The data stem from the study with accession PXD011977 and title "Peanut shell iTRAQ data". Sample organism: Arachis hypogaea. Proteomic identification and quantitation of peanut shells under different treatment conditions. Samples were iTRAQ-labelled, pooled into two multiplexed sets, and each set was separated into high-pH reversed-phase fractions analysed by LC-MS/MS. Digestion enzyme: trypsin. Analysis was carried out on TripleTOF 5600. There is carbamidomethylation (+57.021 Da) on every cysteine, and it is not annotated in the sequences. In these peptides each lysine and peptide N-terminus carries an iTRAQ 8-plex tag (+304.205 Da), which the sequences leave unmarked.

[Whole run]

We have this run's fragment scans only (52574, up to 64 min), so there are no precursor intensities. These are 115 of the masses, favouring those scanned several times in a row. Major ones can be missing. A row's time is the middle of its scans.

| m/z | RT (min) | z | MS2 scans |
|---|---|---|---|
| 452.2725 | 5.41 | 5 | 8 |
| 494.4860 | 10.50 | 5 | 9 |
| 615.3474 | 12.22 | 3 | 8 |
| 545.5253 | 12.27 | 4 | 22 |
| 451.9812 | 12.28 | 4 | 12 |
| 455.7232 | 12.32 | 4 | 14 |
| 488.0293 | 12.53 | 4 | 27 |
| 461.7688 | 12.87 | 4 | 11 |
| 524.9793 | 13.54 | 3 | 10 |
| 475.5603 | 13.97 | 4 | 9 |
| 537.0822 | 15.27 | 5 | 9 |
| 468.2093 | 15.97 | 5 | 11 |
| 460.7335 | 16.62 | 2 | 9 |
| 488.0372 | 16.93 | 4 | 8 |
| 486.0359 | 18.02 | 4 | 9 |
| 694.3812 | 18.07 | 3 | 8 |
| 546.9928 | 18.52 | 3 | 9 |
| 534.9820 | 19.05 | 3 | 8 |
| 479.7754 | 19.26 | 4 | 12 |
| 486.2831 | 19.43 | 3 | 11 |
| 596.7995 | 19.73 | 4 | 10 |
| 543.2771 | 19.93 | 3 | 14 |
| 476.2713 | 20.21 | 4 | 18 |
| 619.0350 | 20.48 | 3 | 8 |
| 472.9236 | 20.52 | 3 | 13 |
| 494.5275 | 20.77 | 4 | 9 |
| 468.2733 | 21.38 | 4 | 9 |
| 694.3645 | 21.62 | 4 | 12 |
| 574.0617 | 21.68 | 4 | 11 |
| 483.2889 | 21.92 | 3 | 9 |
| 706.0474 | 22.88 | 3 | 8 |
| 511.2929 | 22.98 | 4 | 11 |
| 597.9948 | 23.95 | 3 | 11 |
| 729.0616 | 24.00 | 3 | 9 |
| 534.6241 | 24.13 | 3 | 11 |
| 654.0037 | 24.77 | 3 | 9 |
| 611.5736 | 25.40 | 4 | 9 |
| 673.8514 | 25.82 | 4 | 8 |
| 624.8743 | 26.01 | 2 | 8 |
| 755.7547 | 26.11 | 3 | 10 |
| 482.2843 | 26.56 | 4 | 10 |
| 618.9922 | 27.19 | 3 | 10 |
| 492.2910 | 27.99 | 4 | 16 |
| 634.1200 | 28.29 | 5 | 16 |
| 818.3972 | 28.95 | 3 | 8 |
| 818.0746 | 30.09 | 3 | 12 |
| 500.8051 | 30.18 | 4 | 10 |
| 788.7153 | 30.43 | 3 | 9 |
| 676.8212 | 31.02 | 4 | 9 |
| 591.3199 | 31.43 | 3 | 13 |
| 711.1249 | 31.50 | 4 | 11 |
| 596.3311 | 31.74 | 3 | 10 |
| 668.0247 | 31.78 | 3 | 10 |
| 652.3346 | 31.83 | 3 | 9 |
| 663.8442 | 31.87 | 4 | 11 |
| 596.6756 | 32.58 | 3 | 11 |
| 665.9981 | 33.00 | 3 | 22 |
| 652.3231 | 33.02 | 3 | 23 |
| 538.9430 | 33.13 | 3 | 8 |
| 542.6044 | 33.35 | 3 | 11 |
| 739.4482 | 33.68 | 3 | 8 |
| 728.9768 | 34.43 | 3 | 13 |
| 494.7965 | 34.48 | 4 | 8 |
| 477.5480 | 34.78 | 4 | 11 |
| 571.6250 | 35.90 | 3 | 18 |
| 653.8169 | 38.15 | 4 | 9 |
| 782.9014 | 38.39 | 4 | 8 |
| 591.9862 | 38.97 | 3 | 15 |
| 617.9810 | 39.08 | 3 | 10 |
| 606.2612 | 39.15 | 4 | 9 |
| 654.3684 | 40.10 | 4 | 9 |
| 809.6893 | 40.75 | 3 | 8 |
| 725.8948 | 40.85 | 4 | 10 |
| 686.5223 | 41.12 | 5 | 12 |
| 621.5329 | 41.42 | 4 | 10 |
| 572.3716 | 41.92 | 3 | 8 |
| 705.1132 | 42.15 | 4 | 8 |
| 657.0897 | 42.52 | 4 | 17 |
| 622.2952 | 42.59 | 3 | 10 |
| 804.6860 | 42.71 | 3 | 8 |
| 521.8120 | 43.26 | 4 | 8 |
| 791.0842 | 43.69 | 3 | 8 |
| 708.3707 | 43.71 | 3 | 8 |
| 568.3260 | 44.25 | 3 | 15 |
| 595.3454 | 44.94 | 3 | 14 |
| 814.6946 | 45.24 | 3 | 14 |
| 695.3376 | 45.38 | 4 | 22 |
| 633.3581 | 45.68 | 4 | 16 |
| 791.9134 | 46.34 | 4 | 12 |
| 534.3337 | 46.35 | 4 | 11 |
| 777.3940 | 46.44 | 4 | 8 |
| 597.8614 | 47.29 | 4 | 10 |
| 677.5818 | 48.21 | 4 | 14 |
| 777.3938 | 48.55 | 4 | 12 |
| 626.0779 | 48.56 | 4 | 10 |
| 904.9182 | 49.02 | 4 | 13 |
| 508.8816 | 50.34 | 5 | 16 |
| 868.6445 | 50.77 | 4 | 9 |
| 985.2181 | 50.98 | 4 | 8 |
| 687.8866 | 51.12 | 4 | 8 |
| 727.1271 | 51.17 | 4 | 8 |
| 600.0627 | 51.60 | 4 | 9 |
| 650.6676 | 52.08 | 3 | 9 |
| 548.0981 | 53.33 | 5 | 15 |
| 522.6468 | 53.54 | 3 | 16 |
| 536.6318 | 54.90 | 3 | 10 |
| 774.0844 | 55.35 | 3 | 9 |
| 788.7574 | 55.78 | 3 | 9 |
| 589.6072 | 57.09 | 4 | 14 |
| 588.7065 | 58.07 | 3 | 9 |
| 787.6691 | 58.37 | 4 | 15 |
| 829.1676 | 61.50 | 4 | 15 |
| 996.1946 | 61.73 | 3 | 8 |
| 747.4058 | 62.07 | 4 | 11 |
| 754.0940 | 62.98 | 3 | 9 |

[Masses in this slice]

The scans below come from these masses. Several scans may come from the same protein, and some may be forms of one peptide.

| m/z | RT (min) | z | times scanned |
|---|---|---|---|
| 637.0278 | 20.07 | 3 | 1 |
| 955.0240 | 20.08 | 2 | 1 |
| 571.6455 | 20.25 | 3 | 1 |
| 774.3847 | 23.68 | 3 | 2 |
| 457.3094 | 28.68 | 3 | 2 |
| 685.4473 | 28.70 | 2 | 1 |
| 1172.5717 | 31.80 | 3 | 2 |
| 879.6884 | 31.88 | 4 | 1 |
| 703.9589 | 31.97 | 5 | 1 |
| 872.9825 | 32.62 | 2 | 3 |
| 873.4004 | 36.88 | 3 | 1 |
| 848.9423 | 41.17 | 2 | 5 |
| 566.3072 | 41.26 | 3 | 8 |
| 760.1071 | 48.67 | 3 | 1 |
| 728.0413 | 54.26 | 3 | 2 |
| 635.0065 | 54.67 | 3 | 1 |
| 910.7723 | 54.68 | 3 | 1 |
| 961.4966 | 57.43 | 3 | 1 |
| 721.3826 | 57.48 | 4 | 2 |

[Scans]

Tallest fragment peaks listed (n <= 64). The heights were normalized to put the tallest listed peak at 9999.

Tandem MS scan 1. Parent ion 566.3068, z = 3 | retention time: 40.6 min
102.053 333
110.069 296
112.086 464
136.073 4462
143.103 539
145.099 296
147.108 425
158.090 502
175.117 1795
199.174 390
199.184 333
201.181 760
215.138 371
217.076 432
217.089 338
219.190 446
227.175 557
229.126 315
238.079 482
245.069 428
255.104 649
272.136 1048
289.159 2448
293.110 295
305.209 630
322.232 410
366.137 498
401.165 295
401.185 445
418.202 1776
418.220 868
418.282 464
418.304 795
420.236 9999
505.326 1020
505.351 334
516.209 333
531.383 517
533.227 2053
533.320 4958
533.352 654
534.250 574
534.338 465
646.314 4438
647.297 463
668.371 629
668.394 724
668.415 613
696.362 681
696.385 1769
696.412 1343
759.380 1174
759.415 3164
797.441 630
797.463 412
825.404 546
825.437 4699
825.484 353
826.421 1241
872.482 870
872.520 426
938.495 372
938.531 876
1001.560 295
Call: DLYEILLDENR
Estimated confidence: secure, 99%
From: Activator of Hsp90 ATPase AHSA1-like N-terminal domain-containing protein (Ahy_B06g080137, A0A444YH54)
What each peak is: immonium E 102.053; immonium R-NH3 112.086; immonium Y 136.073; y1-NH3 158.090; y1 175.117; int. IL 227.175; y2-NH3 272.136; y2 289.159; int. YE 293.110; tag ion 305.209; y3-NH3 401.185; y3 418.202; b1 420.236; a2 505.326; y4-NH3 516.209; y4 533.227; b2 533.320; y5 646.314; a3 668.394; b3 696.385; y6 759.380; b4 825.437; y7 872.482; b5 938.495

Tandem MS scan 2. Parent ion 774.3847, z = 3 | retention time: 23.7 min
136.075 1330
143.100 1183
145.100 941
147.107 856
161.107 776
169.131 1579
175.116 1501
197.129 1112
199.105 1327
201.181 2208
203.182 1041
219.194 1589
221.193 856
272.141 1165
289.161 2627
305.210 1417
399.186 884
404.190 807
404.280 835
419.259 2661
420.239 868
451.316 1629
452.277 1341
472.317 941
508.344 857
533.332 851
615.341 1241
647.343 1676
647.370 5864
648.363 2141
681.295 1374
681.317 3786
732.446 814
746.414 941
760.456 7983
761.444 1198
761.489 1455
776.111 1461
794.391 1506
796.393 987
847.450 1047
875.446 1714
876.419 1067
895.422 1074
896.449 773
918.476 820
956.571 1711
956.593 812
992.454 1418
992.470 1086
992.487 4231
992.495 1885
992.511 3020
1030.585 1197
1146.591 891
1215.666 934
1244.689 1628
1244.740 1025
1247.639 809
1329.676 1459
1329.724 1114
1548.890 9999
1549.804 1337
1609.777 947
Call: NIDLPVSDGNPTIYNDNR
Estimated confidence: secure, 99%
From: Agenet domain-containing protein (Ahy_B05g078990, A0A444Z8R7)
What each peak is: immonium Y 136.075; y1 175.116; y2 289.161; int. PVSD 399.186; y3 404.190; b1 419.259; b3 647.370; y5 681.295; b4 760.456; y6 794.391; y7 895.422; b6 956.571; y8 992.487; b9 1215.666; b10 1329.676

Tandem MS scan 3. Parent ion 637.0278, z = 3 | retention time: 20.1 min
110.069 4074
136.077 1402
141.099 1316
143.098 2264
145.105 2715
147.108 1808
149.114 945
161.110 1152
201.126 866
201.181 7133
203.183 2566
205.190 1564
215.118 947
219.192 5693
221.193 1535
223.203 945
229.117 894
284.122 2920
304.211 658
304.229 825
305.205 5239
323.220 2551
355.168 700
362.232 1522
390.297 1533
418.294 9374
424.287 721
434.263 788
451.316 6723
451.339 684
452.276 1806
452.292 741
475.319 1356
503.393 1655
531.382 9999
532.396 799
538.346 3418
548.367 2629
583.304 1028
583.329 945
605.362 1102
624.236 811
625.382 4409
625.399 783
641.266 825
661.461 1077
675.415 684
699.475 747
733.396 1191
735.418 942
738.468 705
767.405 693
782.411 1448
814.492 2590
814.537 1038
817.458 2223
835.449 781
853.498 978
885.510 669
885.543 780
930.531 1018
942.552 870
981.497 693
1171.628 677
Call: LLPADAGNDLSSK
Estimated confidence: secure, 99%
From: Aspergillus nuclease S1 (Ahy_A05g022245, A0A445D038)
What each peak is: int. PAD 284.122; a1 390.297; b1 418.294; y1 451.316; a2 503.393; b2 531.382; y2 538.346; y3 625.382; b4 699.475; y4 738.468; b5 814.492; y5 853.498; b6 885.543; b7 942.552; b9 1171.628

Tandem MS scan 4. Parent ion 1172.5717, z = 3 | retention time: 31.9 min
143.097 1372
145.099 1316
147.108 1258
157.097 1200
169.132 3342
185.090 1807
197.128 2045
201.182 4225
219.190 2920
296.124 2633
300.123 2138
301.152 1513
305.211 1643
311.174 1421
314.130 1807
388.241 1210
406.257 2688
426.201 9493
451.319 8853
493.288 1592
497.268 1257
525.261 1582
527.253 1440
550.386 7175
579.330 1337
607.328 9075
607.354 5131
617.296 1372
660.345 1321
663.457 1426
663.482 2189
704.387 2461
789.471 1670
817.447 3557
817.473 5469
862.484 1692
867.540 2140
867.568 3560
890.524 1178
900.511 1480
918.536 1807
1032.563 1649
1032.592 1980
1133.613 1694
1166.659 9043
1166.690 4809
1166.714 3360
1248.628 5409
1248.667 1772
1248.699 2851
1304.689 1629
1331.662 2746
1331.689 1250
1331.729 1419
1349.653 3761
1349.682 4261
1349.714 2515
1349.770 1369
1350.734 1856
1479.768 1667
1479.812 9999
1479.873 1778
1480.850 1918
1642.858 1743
Call: TSNPITNTDTPVGGDVYPSEPSDGFIVK
Estimated confidence: secure, 99%
From: ACT domain-containing protein (Ahy_A03g010705, A0A445DN93)
What each peak is: int. VG 157.097; int. PV-CO 169.132; int. PS 185.090; int. PV 197.128; tag ion 305.211; b1 406.257; int. PVGGD 426.201; y1 451.319; b2 493.288; y2 550.386; a3 579.330; b3 607.328; int. PSDGFI 617.296; y3 663.482; b4 704.387; a5 789.471; b5 817.473; y5 867.568; a6 890.524; b6-H2O 900.511; b6 918.536; b7 1032.563; b8 1133.613; y8 1166.659; b9 1248.628; b10-H2O 1331.662; b10 1349.682; y11 1479.812; y12 1642.858

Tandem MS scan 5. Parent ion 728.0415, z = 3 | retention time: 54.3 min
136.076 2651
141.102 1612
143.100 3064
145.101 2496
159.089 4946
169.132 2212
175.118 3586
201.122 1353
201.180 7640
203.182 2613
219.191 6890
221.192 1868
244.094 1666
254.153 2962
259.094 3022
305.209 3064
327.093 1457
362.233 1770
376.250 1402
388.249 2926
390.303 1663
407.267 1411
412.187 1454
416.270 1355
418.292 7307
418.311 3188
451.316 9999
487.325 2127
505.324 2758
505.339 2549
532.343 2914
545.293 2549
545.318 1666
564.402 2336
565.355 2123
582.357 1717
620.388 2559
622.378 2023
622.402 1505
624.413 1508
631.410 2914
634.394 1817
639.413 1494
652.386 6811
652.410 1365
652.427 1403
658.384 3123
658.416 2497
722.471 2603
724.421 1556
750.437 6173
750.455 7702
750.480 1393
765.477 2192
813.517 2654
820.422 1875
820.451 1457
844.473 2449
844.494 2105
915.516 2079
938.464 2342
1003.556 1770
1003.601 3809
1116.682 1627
Call: TVFLEEDEAWIEQIR
Estimated confidence: secure, 99%
From: Uncharacterized protein (Ahy_B06g084717, A0A444YSL1)
What each peak is: immonium W 159.089; y1 175.118; tag ion 305.209; b2-H2O 487.325; b2 505.324; y4 545.293; b3-H2O 634.394; b3 652.386; y5 658.384; b4 765.477; y6 844.473; y7 915.516

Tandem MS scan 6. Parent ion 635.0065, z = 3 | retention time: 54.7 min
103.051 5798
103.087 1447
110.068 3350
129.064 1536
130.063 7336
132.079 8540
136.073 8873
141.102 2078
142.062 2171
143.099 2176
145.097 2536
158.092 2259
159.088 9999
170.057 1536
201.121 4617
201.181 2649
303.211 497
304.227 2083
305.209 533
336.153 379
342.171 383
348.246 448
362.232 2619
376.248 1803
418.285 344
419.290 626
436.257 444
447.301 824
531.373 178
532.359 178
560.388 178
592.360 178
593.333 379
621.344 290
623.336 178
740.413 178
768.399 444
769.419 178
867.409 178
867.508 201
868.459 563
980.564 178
Call: unidentified

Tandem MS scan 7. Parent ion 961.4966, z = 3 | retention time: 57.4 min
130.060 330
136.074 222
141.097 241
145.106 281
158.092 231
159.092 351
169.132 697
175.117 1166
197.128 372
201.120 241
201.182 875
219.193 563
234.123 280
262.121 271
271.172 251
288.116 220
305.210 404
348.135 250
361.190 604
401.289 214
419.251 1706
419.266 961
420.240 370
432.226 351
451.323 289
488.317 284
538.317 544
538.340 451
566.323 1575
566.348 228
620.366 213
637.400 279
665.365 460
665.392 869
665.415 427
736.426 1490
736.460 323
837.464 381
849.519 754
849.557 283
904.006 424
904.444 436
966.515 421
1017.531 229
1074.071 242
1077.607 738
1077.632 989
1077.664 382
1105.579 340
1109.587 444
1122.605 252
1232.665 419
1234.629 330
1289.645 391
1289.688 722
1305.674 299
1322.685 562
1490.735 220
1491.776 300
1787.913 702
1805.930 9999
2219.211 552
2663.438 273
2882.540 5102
Call: NFVAILDPVTGEAEREYWSLLR
Estimated confidence: secure, 99%
From: La protein (Ahy_B10g104983, A0A444X700)
What each peak is: immonium Y 136.074; y1-NH3 158.092; immonium W 159.092; int. PV-CO 169.132; y1 175.117; int. PV 197.128; y2-NH3 271.172; y3 401.289; b1 419.251; y4 488.317; a2 538.340; b2 566.323; a3 637.400; b3 665.392; b4 736.426; y6 837.464; b5 849.519; y7 966.515; y17(2+) 1017.531; y18(2+) 1074.071; b7 1077.632; y8-NH3 1105.579; y19(2+) 1109.587; y8 1122.605; y21(2+) 1232.665; y9-NH3 1234.629; b20-NH3(2+) 1289.645; y10-NH3 1305.674; y10 1322.685; y12-H2O 1490.735; y15-H2O 1787.913; y15 1805.930; parent 2882.540

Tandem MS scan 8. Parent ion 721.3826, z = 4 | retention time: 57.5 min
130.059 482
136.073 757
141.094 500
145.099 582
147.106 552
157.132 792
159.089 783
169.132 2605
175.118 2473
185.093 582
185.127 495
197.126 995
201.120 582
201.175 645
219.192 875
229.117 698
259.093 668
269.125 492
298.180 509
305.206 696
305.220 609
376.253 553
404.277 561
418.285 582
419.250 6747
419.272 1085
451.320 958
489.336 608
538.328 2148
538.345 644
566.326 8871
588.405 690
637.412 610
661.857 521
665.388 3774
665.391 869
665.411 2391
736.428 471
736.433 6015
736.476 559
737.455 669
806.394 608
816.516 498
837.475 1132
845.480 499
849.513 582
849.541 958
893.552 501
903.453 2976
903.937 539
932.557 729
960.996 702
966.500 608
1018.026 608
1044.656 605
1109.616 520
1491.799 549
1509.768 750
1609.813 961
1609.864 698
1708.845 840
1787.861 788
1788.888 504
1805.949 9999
The same neutral mass as scan 7, in a different charge state and at about the same time. The peaks in common include scan 7's b2, b3, b4, b5, y1, y6, y7 and y15.
Call: NFVAILDPVTGEAEREYWSLLR
Estimated confidence: secure, 99%
From: La protein (Ahy_B10g104983, A0A444X700)
What each peak is: immonium Y 136.073; int. AI-CO 157.132; immonium W 159.089; int. PV-CO 169.132; y1 175.118; int. AI 185.127; int. PV 197.126; int. LD 229.117; b1 419.250; a2 538.328; b2 566.326; y10(2+) 661.857; b3 665.391; b4 736.428; y6 837.475; b5 849.513; y15(2+) 903.453; y7 966.500; y13 1609.813; y14 1708.845; y15-NH3 1788.888; y15 1805.949

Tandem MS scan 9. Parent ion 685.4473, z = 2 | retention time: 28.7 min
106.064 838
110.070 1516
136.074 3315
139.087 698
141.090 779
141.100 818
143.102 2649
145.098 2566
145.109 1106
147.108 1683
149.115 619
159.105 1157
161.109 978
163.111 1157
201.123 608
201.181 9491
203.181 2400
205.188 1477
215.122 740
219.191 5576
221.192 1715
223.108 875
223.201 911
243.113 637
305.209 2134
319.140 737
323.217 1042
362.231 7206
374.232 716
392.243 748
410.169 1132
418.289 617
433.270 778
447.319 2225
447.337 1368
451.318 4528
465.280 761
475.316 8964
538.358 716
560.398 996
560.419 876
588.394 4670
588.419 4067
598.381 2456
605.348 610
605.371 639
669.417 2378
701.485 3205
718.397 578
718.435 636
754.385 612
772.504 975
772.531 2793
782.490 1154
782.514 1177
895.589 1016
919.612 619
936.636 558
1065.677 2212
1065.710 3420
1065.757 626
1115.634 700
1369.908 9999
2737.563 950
Call: GLIIAFK
Estimated confidence: probable, 95%
From: La protein (Ahy_B10g104983, A0A444X700)
What each peak is: tag ion 305.209; b1 362.231; a2 447.319; y1 451.318; b2 475.316; a3 560.398; b3 588.394; y2 598.381; y3 669.417; b4 701.485; b5 772.531; y4 782.514; y5 895.589

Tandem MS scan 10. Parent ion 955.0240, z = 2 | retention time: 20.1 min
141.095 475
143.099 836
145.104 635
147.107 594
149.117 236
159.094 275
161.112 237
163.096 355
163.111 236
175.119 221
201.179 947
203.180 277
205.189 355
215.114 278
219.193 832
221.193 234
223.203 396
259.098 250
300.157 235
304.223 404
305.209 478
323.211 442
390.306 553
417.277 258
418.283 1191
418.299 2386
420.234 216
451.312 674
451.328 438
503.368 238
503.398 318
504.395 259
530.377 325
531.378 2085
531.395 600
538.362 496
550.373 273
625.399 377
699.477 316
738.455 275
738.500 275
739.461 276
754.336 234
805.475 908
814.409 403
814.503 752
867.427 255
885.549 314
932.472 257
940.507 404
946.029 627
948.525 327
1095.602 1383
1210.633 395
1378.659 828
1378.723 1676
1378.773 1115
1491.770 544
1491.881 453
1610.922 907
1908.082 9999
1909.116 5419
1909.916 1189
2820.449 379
Same neutral mass as scan 3, at another charge and at about the same time. Shared peaks include that scan's b1, b2, b4, b5, b6 and y1.
Call: LLPADAGNDLSSK
Estimated confidence: secure, 99%
From: Aspergillus nuclease S1 (Ahy_A05g022245, A0A445D038)
What each peak is: a1 390.306; b1 418.299; y1 451.328; a2 503.398; b2 531.378; y2 538.362; b4 699.477; b5 814.503; b6 885.549; y8 1095.602; y9 1210.633; y11 1378.723

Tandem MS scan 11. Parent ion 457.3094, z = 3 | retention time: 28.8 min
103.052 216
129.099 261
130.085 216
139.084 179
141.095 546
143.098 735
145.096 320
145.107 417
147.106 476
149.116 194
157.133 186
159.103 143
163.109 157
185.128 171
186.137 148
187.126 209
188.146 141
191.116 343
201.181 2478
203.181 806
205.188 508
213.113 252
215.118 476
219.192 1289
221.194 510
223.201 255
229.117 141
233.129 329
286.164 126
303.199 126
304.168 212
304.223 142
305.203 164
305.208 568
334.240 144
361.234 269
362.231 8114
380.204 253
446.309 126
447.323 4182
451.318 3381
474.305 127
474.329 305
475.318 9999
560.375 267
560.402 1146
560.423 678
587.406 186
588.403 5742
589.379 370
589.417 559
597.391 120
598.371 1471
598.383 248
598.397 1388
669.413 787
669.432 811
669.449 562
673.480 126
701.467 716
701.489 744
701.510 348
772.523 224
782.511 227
The same neutral mass as scan 9, at another charge and at about the same time. The peaks in common include scan 9's b2, b3, b4, b5, y1, y2, y3 and y4.
Call: GLIIAFK
Estimated confidence: probable, 90%
From: La protein (Ahy_B10g104983, A0A444X700)
What each peak is: int. IA-CO 157.133; int. IA 185.128; a1 334.240; b1 362.231; a2 447.323; y1 451.318; b2 475.318; a3 560.402; b3 588.403; y2 598.383; y3 669.432; b4 701.489; b5 772.523; y4 782.511

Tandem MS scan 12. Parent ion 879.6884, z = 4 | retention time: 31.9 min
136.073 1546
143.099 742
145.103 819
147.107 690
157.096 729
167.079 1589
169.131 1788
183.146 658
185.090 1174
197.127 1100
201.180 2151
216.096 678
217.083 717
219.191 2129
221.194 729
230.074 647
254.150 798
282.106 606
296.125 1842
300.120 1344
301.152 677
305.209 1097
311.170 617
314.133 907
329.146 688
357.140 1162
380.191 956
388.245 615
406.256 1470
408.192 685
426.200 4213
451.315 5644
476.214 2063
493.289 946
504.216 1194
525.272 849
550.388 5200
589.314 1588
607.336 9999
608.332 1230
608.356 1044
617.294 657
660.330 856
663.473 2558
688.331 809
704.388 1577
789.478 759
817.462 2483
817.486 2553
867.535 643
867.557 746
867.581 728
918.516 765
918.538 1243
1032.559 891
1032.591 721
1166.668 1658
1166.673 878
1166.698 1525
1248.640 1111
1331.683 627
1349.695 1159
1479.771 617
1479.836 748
Same neutral mass as scan 4, in a different charge state and at about the same time. Shared peaks include that scan's b7, b9, b10, y1, y2, y3, y5 and y8.
Call: TSNPITNTDTPVGGDVYPSEPSDGFIVK
Estimated confidence: secure, 99%
From: ACT domain-containing protein (Ahy_A03g010705, A0A445DN93)
What each peak is: immonium Y 136.073; int. VG 157.096; int. PV-CO 169.131; int. PS 185.090; int. PV 197.127; int. TN 216.096; int. TD 217.083; int. GGD 230.074; int. PVG 254.150; int. PSD-H2O 282.106; int. DTP-H2O 296.125; int. PSD 300.120; int. PVGG 311.170; int. DTP 314.133; int. VGGD 329.146; int. PSDG 357.140; b1 406.256; int. PVGGD 426.200; y1 451.315; b2 493.289; y2 550.388; b3-H2O 589.314; b3 607.336; int. PSDGFI 617.294; y3 663.473; b4 704.388; a5 789.478; b5 817.462; y5 867.557; b6 918.516; b7 1032.559; y8 1166.673; b9 1248.640; b10-H2O 1331.683; b10 1349.695; y11 1479.771

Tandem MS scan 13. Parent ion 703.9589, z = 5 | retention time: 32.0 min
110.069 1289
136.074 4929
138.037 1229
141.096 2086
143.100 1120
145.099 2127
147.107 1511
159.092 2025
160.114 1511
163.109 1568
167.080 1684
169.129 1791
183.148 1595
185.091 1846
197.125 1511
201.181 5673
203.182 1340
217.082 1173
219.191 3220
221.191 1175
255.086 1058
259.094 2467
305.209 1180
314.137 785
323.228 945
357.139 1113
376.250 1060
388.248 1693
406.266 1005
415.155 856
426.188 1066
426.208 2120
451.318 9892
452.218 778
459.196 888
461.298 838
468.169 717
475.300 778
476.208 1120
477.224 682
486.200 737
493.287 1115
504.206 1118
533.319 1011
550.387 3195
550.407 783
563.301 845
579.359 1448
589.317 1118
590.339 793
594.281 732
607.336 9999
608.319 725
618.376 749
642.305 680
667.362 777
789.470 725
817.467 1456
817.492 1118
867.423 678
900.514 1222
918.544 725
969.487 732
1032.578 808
The same neutral mass as scan 12, in a different charge state and at about the same time. Recurring here: scan 12's b1, b2, b3, b5, b7, y1 and y2.
Call: TSNPITNTDTPVGGDVYPSEPSDGFIVK
Estimated confidence: probable, 90%
From: ACT domain-containing protein (Ahy_A03g010705, A0A445DN93)
What each peak is: immonium Y 136.074; int. DTP 314.137; int. PSDG 357.139; b1 406.266; y1 451.318; b2 493.287; int. PSDGF 504.206; y2 550.387; b3-H2O 589.317; b3 607.336; int. PITNTD 642.305; b5 817.467; b6-H2O 900.514; b7 1032.578

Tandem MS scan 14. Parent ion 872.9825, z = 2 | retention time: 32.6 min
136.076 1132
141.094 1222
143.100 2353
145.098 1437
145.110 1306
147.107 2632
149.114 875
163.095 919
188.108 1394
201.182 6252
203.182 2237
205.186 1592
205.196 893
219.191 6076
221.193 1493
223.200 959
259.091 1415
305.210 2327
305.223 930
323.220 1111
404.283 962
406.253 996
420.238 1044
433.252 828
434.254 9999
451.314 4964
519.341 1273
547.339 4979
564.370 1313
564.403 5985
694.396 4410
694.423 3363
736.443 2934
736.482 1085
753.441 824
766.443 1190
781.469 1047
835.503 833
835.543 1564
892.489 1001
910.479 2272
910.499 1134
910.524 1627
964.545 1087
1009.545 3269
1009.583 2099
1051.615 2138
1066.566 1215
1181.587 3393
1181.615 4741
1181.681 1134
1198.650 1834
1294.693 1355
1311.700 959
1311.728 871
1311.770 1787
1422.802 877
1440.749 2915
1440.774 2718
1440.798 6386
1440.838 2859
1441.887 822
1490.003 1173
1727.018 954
Call: ELFSEVGDLK
Estimated confidence: secure, 99%
From: RRM domain-containing protein (Ahy_A08g039194, A0A445BVK4)
What each peak is: tag ion 305.210; a1 406.253; b1 434.254; y1 451.314; a2 519.341; b2 547.339; y2 564.403; b3 694.396; y4 736.443; y5 835.503; b5-H2O 892.489; b5 910.479; y6 964.545; b6 1009.545; b7 1066.566; b8 1181.587; y8-NH3 1181.615; y8 1198.650; b9 1294.693; y9 1311.728

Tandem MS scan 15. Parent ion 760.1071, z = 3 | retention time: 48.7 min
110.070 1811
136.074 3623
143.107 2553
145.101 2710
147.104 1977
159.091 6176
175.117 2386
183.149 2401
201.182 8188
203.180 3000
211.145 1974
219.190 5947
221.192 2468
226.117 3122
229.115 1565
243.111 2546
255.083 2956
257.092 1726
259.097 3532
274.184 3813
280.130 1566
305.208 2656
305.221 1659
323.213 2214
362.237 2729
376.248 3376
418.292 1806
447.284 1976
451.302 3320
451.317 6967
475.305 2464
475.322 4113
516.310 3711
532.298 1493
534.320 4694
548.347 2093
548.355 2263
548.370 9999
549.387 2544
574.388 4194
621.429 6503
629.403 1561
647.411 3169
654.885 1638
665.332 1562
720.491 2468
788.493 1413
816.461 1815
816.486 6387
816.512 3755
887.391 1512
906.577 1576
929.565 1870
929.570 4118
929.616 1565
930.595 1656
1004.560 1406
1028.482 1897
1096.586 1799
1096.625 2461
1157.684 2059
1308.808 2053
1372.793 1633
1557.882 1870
Call: GLVNQIIDSQWVGLK
Estimated confidence: secure, 99%
From: Small ribosomal subunit protein uS4c (Ahy_A09g046523, A0A445BQ65)
What each peak is: immonium W 159.091; b1 362.237; y1 451.317; b2 475.322; b3 574.388; y3 621.429; y4 720.491; a5 788.493; b5 816.486; y5 906.577; b6 929.570; b8 1157.684; b10 1372.793

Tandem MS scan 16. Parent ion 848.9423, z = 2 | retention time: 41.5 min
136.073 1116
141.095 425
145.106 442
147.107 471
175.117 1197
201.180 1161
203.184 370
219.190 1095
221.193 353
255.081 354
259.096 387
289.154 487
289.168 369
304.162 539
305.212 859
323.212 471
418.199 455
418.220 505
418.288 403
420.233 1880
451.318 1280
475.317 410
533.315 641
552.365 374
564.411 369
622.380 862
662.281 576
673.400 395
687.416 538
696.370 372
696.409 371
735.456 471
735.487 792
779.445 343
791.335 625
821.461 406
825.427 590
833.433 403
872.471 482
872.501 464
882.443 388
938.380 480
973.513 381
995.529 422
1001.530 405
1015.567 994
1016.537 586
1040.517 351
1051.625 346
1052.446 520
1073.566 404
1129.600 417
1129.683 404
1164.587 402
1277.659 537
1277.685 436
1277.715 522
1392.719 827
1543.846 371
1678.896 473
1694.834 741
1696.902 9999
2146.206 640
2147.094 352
The same neutral mass as scan 1, at another charge. The peaks in common include that scan's b1, b2, b3, b4, y1, y2, y3 and y7.
Call: DLYEILLDENR
Estimated confidence: secure, 99%
From: Activator of Hsp90 ATPase AHSA1-like N-terminal domain-containing protein (Ahy_B06g080137, A0A444YH54)
What each peak is: immonium Y 136.073; y1 175.117; y2 289.154; tag ion 305.212; y3 418.199; b1 420.233; b2 533.315; b3 696.370; b4 825.427; y7 872.471; y8 1001.530; y9 1164.587; y10 1277.685

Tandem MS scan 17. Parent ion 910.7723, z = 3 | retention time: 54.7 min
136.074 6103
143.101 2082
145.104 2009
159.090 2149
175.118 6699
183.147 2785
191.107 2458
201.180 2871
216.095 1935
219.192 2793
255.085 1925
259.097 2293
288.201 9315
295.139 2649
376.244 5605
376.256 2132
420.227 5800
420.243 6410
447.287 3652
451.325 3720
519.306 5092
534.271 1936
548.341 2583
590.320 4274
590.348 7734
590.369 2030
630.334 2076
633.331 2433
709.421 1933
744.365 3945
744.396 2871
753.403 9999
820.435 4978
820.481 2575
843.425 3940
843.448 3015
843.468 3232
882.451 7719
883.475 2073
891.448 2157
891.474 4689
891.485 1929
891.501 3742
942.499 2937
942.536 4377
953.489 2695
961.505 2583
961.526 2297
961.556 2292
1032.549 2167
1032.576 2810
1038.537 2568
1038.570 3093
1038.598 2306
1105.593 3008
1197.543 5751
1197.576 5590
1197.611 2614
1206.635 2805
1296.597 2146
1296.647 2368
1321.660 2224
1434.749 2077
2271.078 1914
Call: DVAYEAEDVIDTYVVNVNNQR
Estimated confidence: secure, 99%
From: Disease resistance protein (Ahy_A04g017214, A0A445DAC2)
What each peak is: immonium Y 136.074; y1 175.118; b1 420.243; b2 519.306; b3 590.348; y5 630.334; y6 744.365; b4 753.403; y7 843.448; b5 882.451; y8 942.499; b6 953.489; y9 1105.593; b8 1197.543; y10 1206.635; b9 1296.647; y11 1321.660; y12 1434.749

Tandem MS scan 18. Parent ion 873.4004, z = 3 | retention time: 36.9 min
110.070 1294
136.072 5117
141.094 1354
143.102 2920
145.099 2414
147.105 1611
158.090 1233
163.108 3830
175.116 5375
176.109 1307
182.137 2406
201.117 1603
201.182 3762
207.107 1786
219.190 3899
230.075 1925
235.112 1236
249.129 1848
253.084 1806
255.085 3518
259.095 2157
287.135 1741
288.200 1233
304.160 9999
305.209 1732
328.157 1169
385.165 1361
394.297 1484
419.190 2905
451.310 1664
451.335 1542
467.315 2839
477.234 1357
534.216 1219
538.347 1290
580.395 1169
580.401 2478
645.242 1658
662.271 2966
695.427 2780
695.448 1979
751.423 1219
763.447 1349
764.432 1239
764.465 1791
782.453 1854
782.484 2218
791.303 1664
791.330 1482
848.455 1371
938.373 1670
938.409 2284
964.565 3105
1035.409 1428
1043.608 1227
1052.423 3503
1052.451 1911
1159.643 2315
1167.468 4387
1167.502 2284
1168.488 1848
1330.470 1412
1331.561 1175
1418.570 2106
Call: no reliable match

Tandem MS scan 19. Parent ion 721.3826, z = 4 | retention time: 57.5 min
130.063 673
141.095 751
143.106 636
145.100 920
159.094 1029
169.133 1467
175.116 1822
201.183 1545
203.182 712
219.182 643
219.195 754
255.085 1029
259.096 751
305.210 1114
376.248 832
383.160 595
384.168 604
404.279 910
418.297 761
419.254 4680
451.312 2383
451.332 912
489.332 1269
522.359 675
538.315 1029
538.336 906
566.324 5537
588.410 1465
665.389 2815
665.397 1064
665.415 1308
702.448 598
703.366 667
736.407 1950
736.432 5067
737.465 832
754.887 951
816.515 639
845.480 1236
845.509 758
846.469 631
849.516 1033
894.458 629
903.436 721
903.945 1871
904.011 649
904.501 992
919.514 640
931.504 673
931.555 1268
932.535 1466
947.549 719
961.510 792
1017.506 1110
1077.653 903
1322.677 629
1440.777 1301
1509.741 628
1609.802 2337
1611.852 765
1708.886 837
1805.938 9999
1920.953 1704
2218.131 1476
Same precursor as scan 8 and at about the same time. Shared peaks include scan 8's b1, b2, b3, b4, b5, y1, y13 and y15.
Call: NFVAILDPVTGEAEREYWSLLR
Estimated confidence: secure, 99%
From: La protein (Ahy_B10g104983, A0A444X700)
What each peak is: immonium W 159.094; y1 175.116; b1 419.254; a2 538.336; b2 566.324; b3 665.389; b4 736.432; y12(2+) 754.887; b5 849.516; y15-H2O(2+) 894.458; y17(2+) 1017.506; y10 1322.677; y13 1609.802; y14 1708.886; y15 1805.938; y16 1920.953; y19 2218.131

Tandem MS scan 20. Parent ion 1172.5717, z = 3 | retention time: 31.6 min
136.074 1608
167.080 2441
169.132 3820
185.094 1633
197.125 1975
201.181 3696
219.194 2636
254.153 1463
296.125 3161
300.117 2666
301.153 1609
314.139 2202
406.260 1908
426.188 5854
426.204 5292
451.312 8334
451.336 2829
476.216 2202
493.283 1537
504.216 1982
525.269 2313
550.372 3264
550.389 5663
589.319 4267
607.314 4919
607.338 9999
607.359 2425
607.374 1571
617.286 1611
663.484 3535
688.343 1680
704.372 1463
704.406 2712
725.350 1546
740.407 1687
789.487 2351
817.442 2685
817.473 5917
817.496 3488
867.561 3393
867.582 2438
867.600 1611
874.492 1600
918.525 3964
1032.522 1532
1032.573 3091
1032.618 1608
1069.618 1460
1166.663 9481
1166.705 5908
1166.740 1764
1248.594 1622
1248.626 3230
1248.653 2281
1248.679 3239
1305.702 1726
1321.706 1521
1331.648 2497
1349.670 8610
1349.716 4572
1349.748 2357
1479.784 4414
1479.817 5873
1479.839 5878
The same precursor as scan 4 and at about the same time. Recurring here: scan 4's b7, b9, b10, y1, y2, y5, y8 and y11.
Call: TSNPITNTDTPVGGDVYPSEPSDGFIVK
Estimated confidence: secure, 99%
From: ACT domain-containing protein (Ahy_A03g010705, A0A445DN93)
What each peak is: immonium Y 136.074; int. PSD 300.117; b1 406.260; y1 451.312; b2 493.283; int. PVGGDV 525.269; y2 550.389; b3-H2O 589.319; b3 607.338; y11(2+) 740.407; b5 817.473; y5 867.561; b6 918.525; b7 1032.573; y7 1069.618; y8 1166.663; b9 1248.626; b10-H2O 1331.648; b10 1349.670; y11 1479.784

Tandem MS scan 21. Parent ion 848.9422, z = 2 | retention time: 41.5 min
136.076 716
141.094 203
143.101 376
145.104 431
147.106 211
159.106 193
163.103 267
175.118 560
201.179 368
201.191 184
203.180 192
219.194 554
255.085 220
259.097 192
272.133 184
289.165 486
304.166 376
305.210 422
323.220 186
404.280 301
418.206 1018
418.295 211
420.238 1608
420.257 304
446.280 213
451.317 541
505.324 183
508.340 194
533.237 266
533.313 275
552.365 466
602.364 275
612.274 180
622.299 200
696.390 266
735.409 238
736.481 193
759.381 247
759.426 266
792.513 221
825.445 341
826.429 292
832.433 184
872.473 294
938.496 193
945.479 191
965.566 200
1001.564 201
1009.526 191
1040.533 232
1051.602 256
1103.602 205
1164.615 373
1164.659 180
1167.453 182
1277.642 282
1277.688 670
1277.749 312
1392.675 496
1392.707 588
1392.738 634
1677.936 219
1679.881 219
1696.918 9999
Same precursor as scan 16 and at about the same time. Recurring here: scan 16's b1, b2, b4, y1, y3, y7 and y10.
Call: DLYEILLDENR
Estimated confidence: secure, 99%
From: Activator of Hsp90 ATPase AHSA1-like N-terminal domain-containing protein (Ahy_B06g080137, A0A444YH54)
What each peak is: immonium Y 136.076; y1 175.118; y2-NH3 272.133; y2 289.165; y3 418.206; b1 420.238; a2 505.324; y4 533.237; b2 533.313; b3 696.390; b4 825.445; y7 872.473; b5 938.496; b6 1051.602; b7 1164.659; y10 1277.688; parent 1696.918

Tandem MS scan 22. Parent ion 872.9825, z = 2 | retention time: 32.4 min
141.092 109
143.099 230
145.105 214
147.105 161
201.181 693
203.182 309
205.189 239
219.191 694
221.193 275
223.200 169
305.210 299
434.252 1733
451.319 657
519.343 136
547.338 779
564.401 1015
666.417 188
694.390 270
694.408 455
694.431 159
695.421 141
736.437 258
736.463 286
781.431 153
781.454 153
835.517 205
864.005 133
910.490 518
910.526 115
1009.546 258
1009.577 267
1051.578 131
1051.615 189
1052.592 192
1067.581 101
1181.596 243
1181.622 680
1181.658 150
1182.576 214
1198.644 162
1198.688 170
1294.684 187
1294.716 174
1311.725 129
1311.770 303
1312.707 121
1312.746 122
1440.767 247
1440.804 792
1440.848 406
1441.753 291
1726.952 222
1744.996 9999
Same precursor as scan 14 and at about the same time. Shared peaks include that scan's b6, b8, b9, y1, y2, y5, y8 and y9.
Call: ELFSEVGDLK
Estimated confidence: secure, 99%
From: RRM domain-containing protein (Ahy_A08g039194, A0A445BVK4)
What each peak is: tag ion 305.210; b1 434.252; y1 451.319; a2 519.343; b2 547.338; y2 564.401; a3 666.417; b3 694.408; y4 736.463; b4 781.431; y5 835.517; parent-H2O(2+) 864.005; b5 910.490; b6 1009.546; y7 1051.578; b8 1181.596; y8-NH3 1181.622; y8 1198.644; b9 1294.684; y9-NH3 1294.716; y9 1311.725; parent 1744.996

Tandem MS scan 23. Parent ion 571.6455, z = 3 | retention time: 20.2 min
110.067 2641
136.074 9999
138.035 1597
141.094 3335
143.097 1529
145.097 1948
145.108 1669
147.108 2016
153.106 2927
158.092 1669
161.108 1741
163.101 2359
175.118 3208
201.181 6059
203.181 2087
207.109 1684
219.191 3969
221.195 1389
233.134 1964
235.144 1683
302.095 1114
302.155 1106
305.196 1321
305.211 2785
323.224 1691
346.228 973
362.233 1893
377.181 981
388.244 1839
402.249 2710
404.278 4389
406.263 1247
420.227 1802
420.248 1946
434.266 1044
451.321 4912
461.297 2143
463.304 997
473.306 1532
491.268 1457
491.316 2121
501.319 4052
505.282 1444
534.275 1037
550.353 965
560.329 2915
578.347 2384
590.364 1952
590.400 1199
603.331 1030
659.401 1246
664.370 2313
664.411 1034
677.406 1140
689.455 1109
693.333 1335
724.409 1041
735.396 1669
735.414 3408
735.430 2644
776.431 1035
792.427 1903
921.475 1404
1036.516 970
Call: VSSVDGEAYVNIR
Estimated confidence: secure, 99%
From: Activator of Hsp90 ATPase AHSA1-like N-terminal domain-containing protein (Ahy_B06g080137, A0A444YH54)
What each peak is: immonium Y 136.074; y1-NH3 158.092; y1 175.118; int. DGE 302.095; tag ion 305.211; int. YVN 377.181; y3 402.249; b1 404.278; b2-H2O 473.306; b2 491.316; y4 501.319; a3 550.353; b3-H2O 560.329; b3 578.347; b4-H2O 659.401; y5 664.370; b4 677.406; y6 735.414; b5 792.427; y8 921.475; y9 1036.516

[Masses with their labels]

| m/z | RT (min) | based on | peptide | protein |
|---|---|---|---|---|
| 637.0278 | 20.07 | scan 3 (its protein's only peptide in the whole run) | LLPADAGNDLSSK | Aspergillus nuclease S1 (A0A445D038) (rests on one peptide) |
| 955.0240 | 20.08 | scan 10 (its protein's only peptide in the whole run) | LLPADAGNDLSSK | Aspergillus nuclease S1 (A0A445D038) (rests on one peptide) |
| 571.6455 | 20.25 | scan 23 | VSSVDGEAYVNIR | Activator of Hsp90 ATPase AHSA1-like N-terminal domain-containing protein (A0A444YH54) |
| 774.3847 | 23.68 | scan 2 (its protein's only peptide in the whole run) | NIDLPVSDGNPTIYNDNR | Agenet domain-containing protein (A0A444Z8R7) (rests on one peptide) |
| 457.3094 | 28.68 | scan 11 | GLIIAFK | La protein (A0A444X700) |
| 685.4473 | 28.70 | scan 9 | GLIIAFK | La protein (A0A444X700) |
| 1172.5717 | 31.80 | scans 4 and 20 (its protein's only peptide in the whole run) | TSNPITNTDTPVGGDVYPSEPSDGFIVK | ACT domain-containing protein (A0A445DN93) (rests on one peptide) |
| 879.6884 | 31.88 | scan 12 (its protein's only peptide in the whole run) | TSNPITNTDTPVGGDVYPSEPSDGFIVK | ACT domain-containing protein (A0A445DN93) (rests on one peptide) |
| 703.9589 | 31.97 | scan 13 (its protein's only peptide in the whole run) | TSNPITNTDTPVGGDVYPSEPSDGFIVK | ACT domain-containing protein (A0A445DN93) (rests on one peptide) |
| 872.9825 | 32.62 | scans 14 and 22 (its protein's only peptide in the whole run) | ELFSEVGDLK | RRM domain-containing protein (A0A445BVK4) (rests on one peptide) |
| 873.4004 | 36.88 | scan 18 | unknown | - |
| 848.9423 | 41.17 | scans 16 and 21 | DLYEILLDENR | Activator of Hsp90 ATPase AHSA1-like N-terminal domain-containing protein (A0A444YH54) |
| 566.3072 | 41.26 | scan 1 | DLYEILLDENR | Activator of Hsp90 ATPase AHSA1-like N-terminal domain-containing protein (A0A444YH54) |
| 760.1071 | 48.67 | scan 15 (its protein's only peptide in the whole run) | GLVNQIIDSQWVGLK | Small ribosomal subunit protein uS4c (A0A445BQ65) (rests on one peptide) |
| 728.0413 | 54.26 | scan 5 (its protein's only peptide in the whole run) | TVFLEEDEAWIEQIR | Uncharacterized protein (A0A444YSL1) (rests on one peptide) |
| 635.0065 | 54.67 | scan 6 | unknown | - |
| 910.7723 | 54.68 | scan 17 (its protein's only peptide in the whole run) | DVAYEAEDVIDTYVVNVNNQR | Disease resistance protein (A0A445DAC2) (rests on one peptide) |
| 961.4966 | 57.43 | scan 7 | NFVAILDPVTGEAEREYWSLLR | La protein (A0A444X700) |
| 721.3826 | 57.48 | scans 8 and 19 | NFVAILDPVTGEAEREYWSLLR | La protein (A0A444X700) |

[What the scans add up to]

- Scans 1, 16, 21 and 23: 2 peptides of Activator of Hsp90 ATPase AHSA1-like N-terminal domain-containing protein (Ahy_B06g080137, A0A444YH54). These scans cover residues 63-75 and 237-247 of its 359 residues.
- Scans 7, 8, 9, 11 and 19: 2 peptides of La protein (Ahy_B10g104983, A0A444X700). These scans cover residues 230-236 and 402-423 of its 468 residues.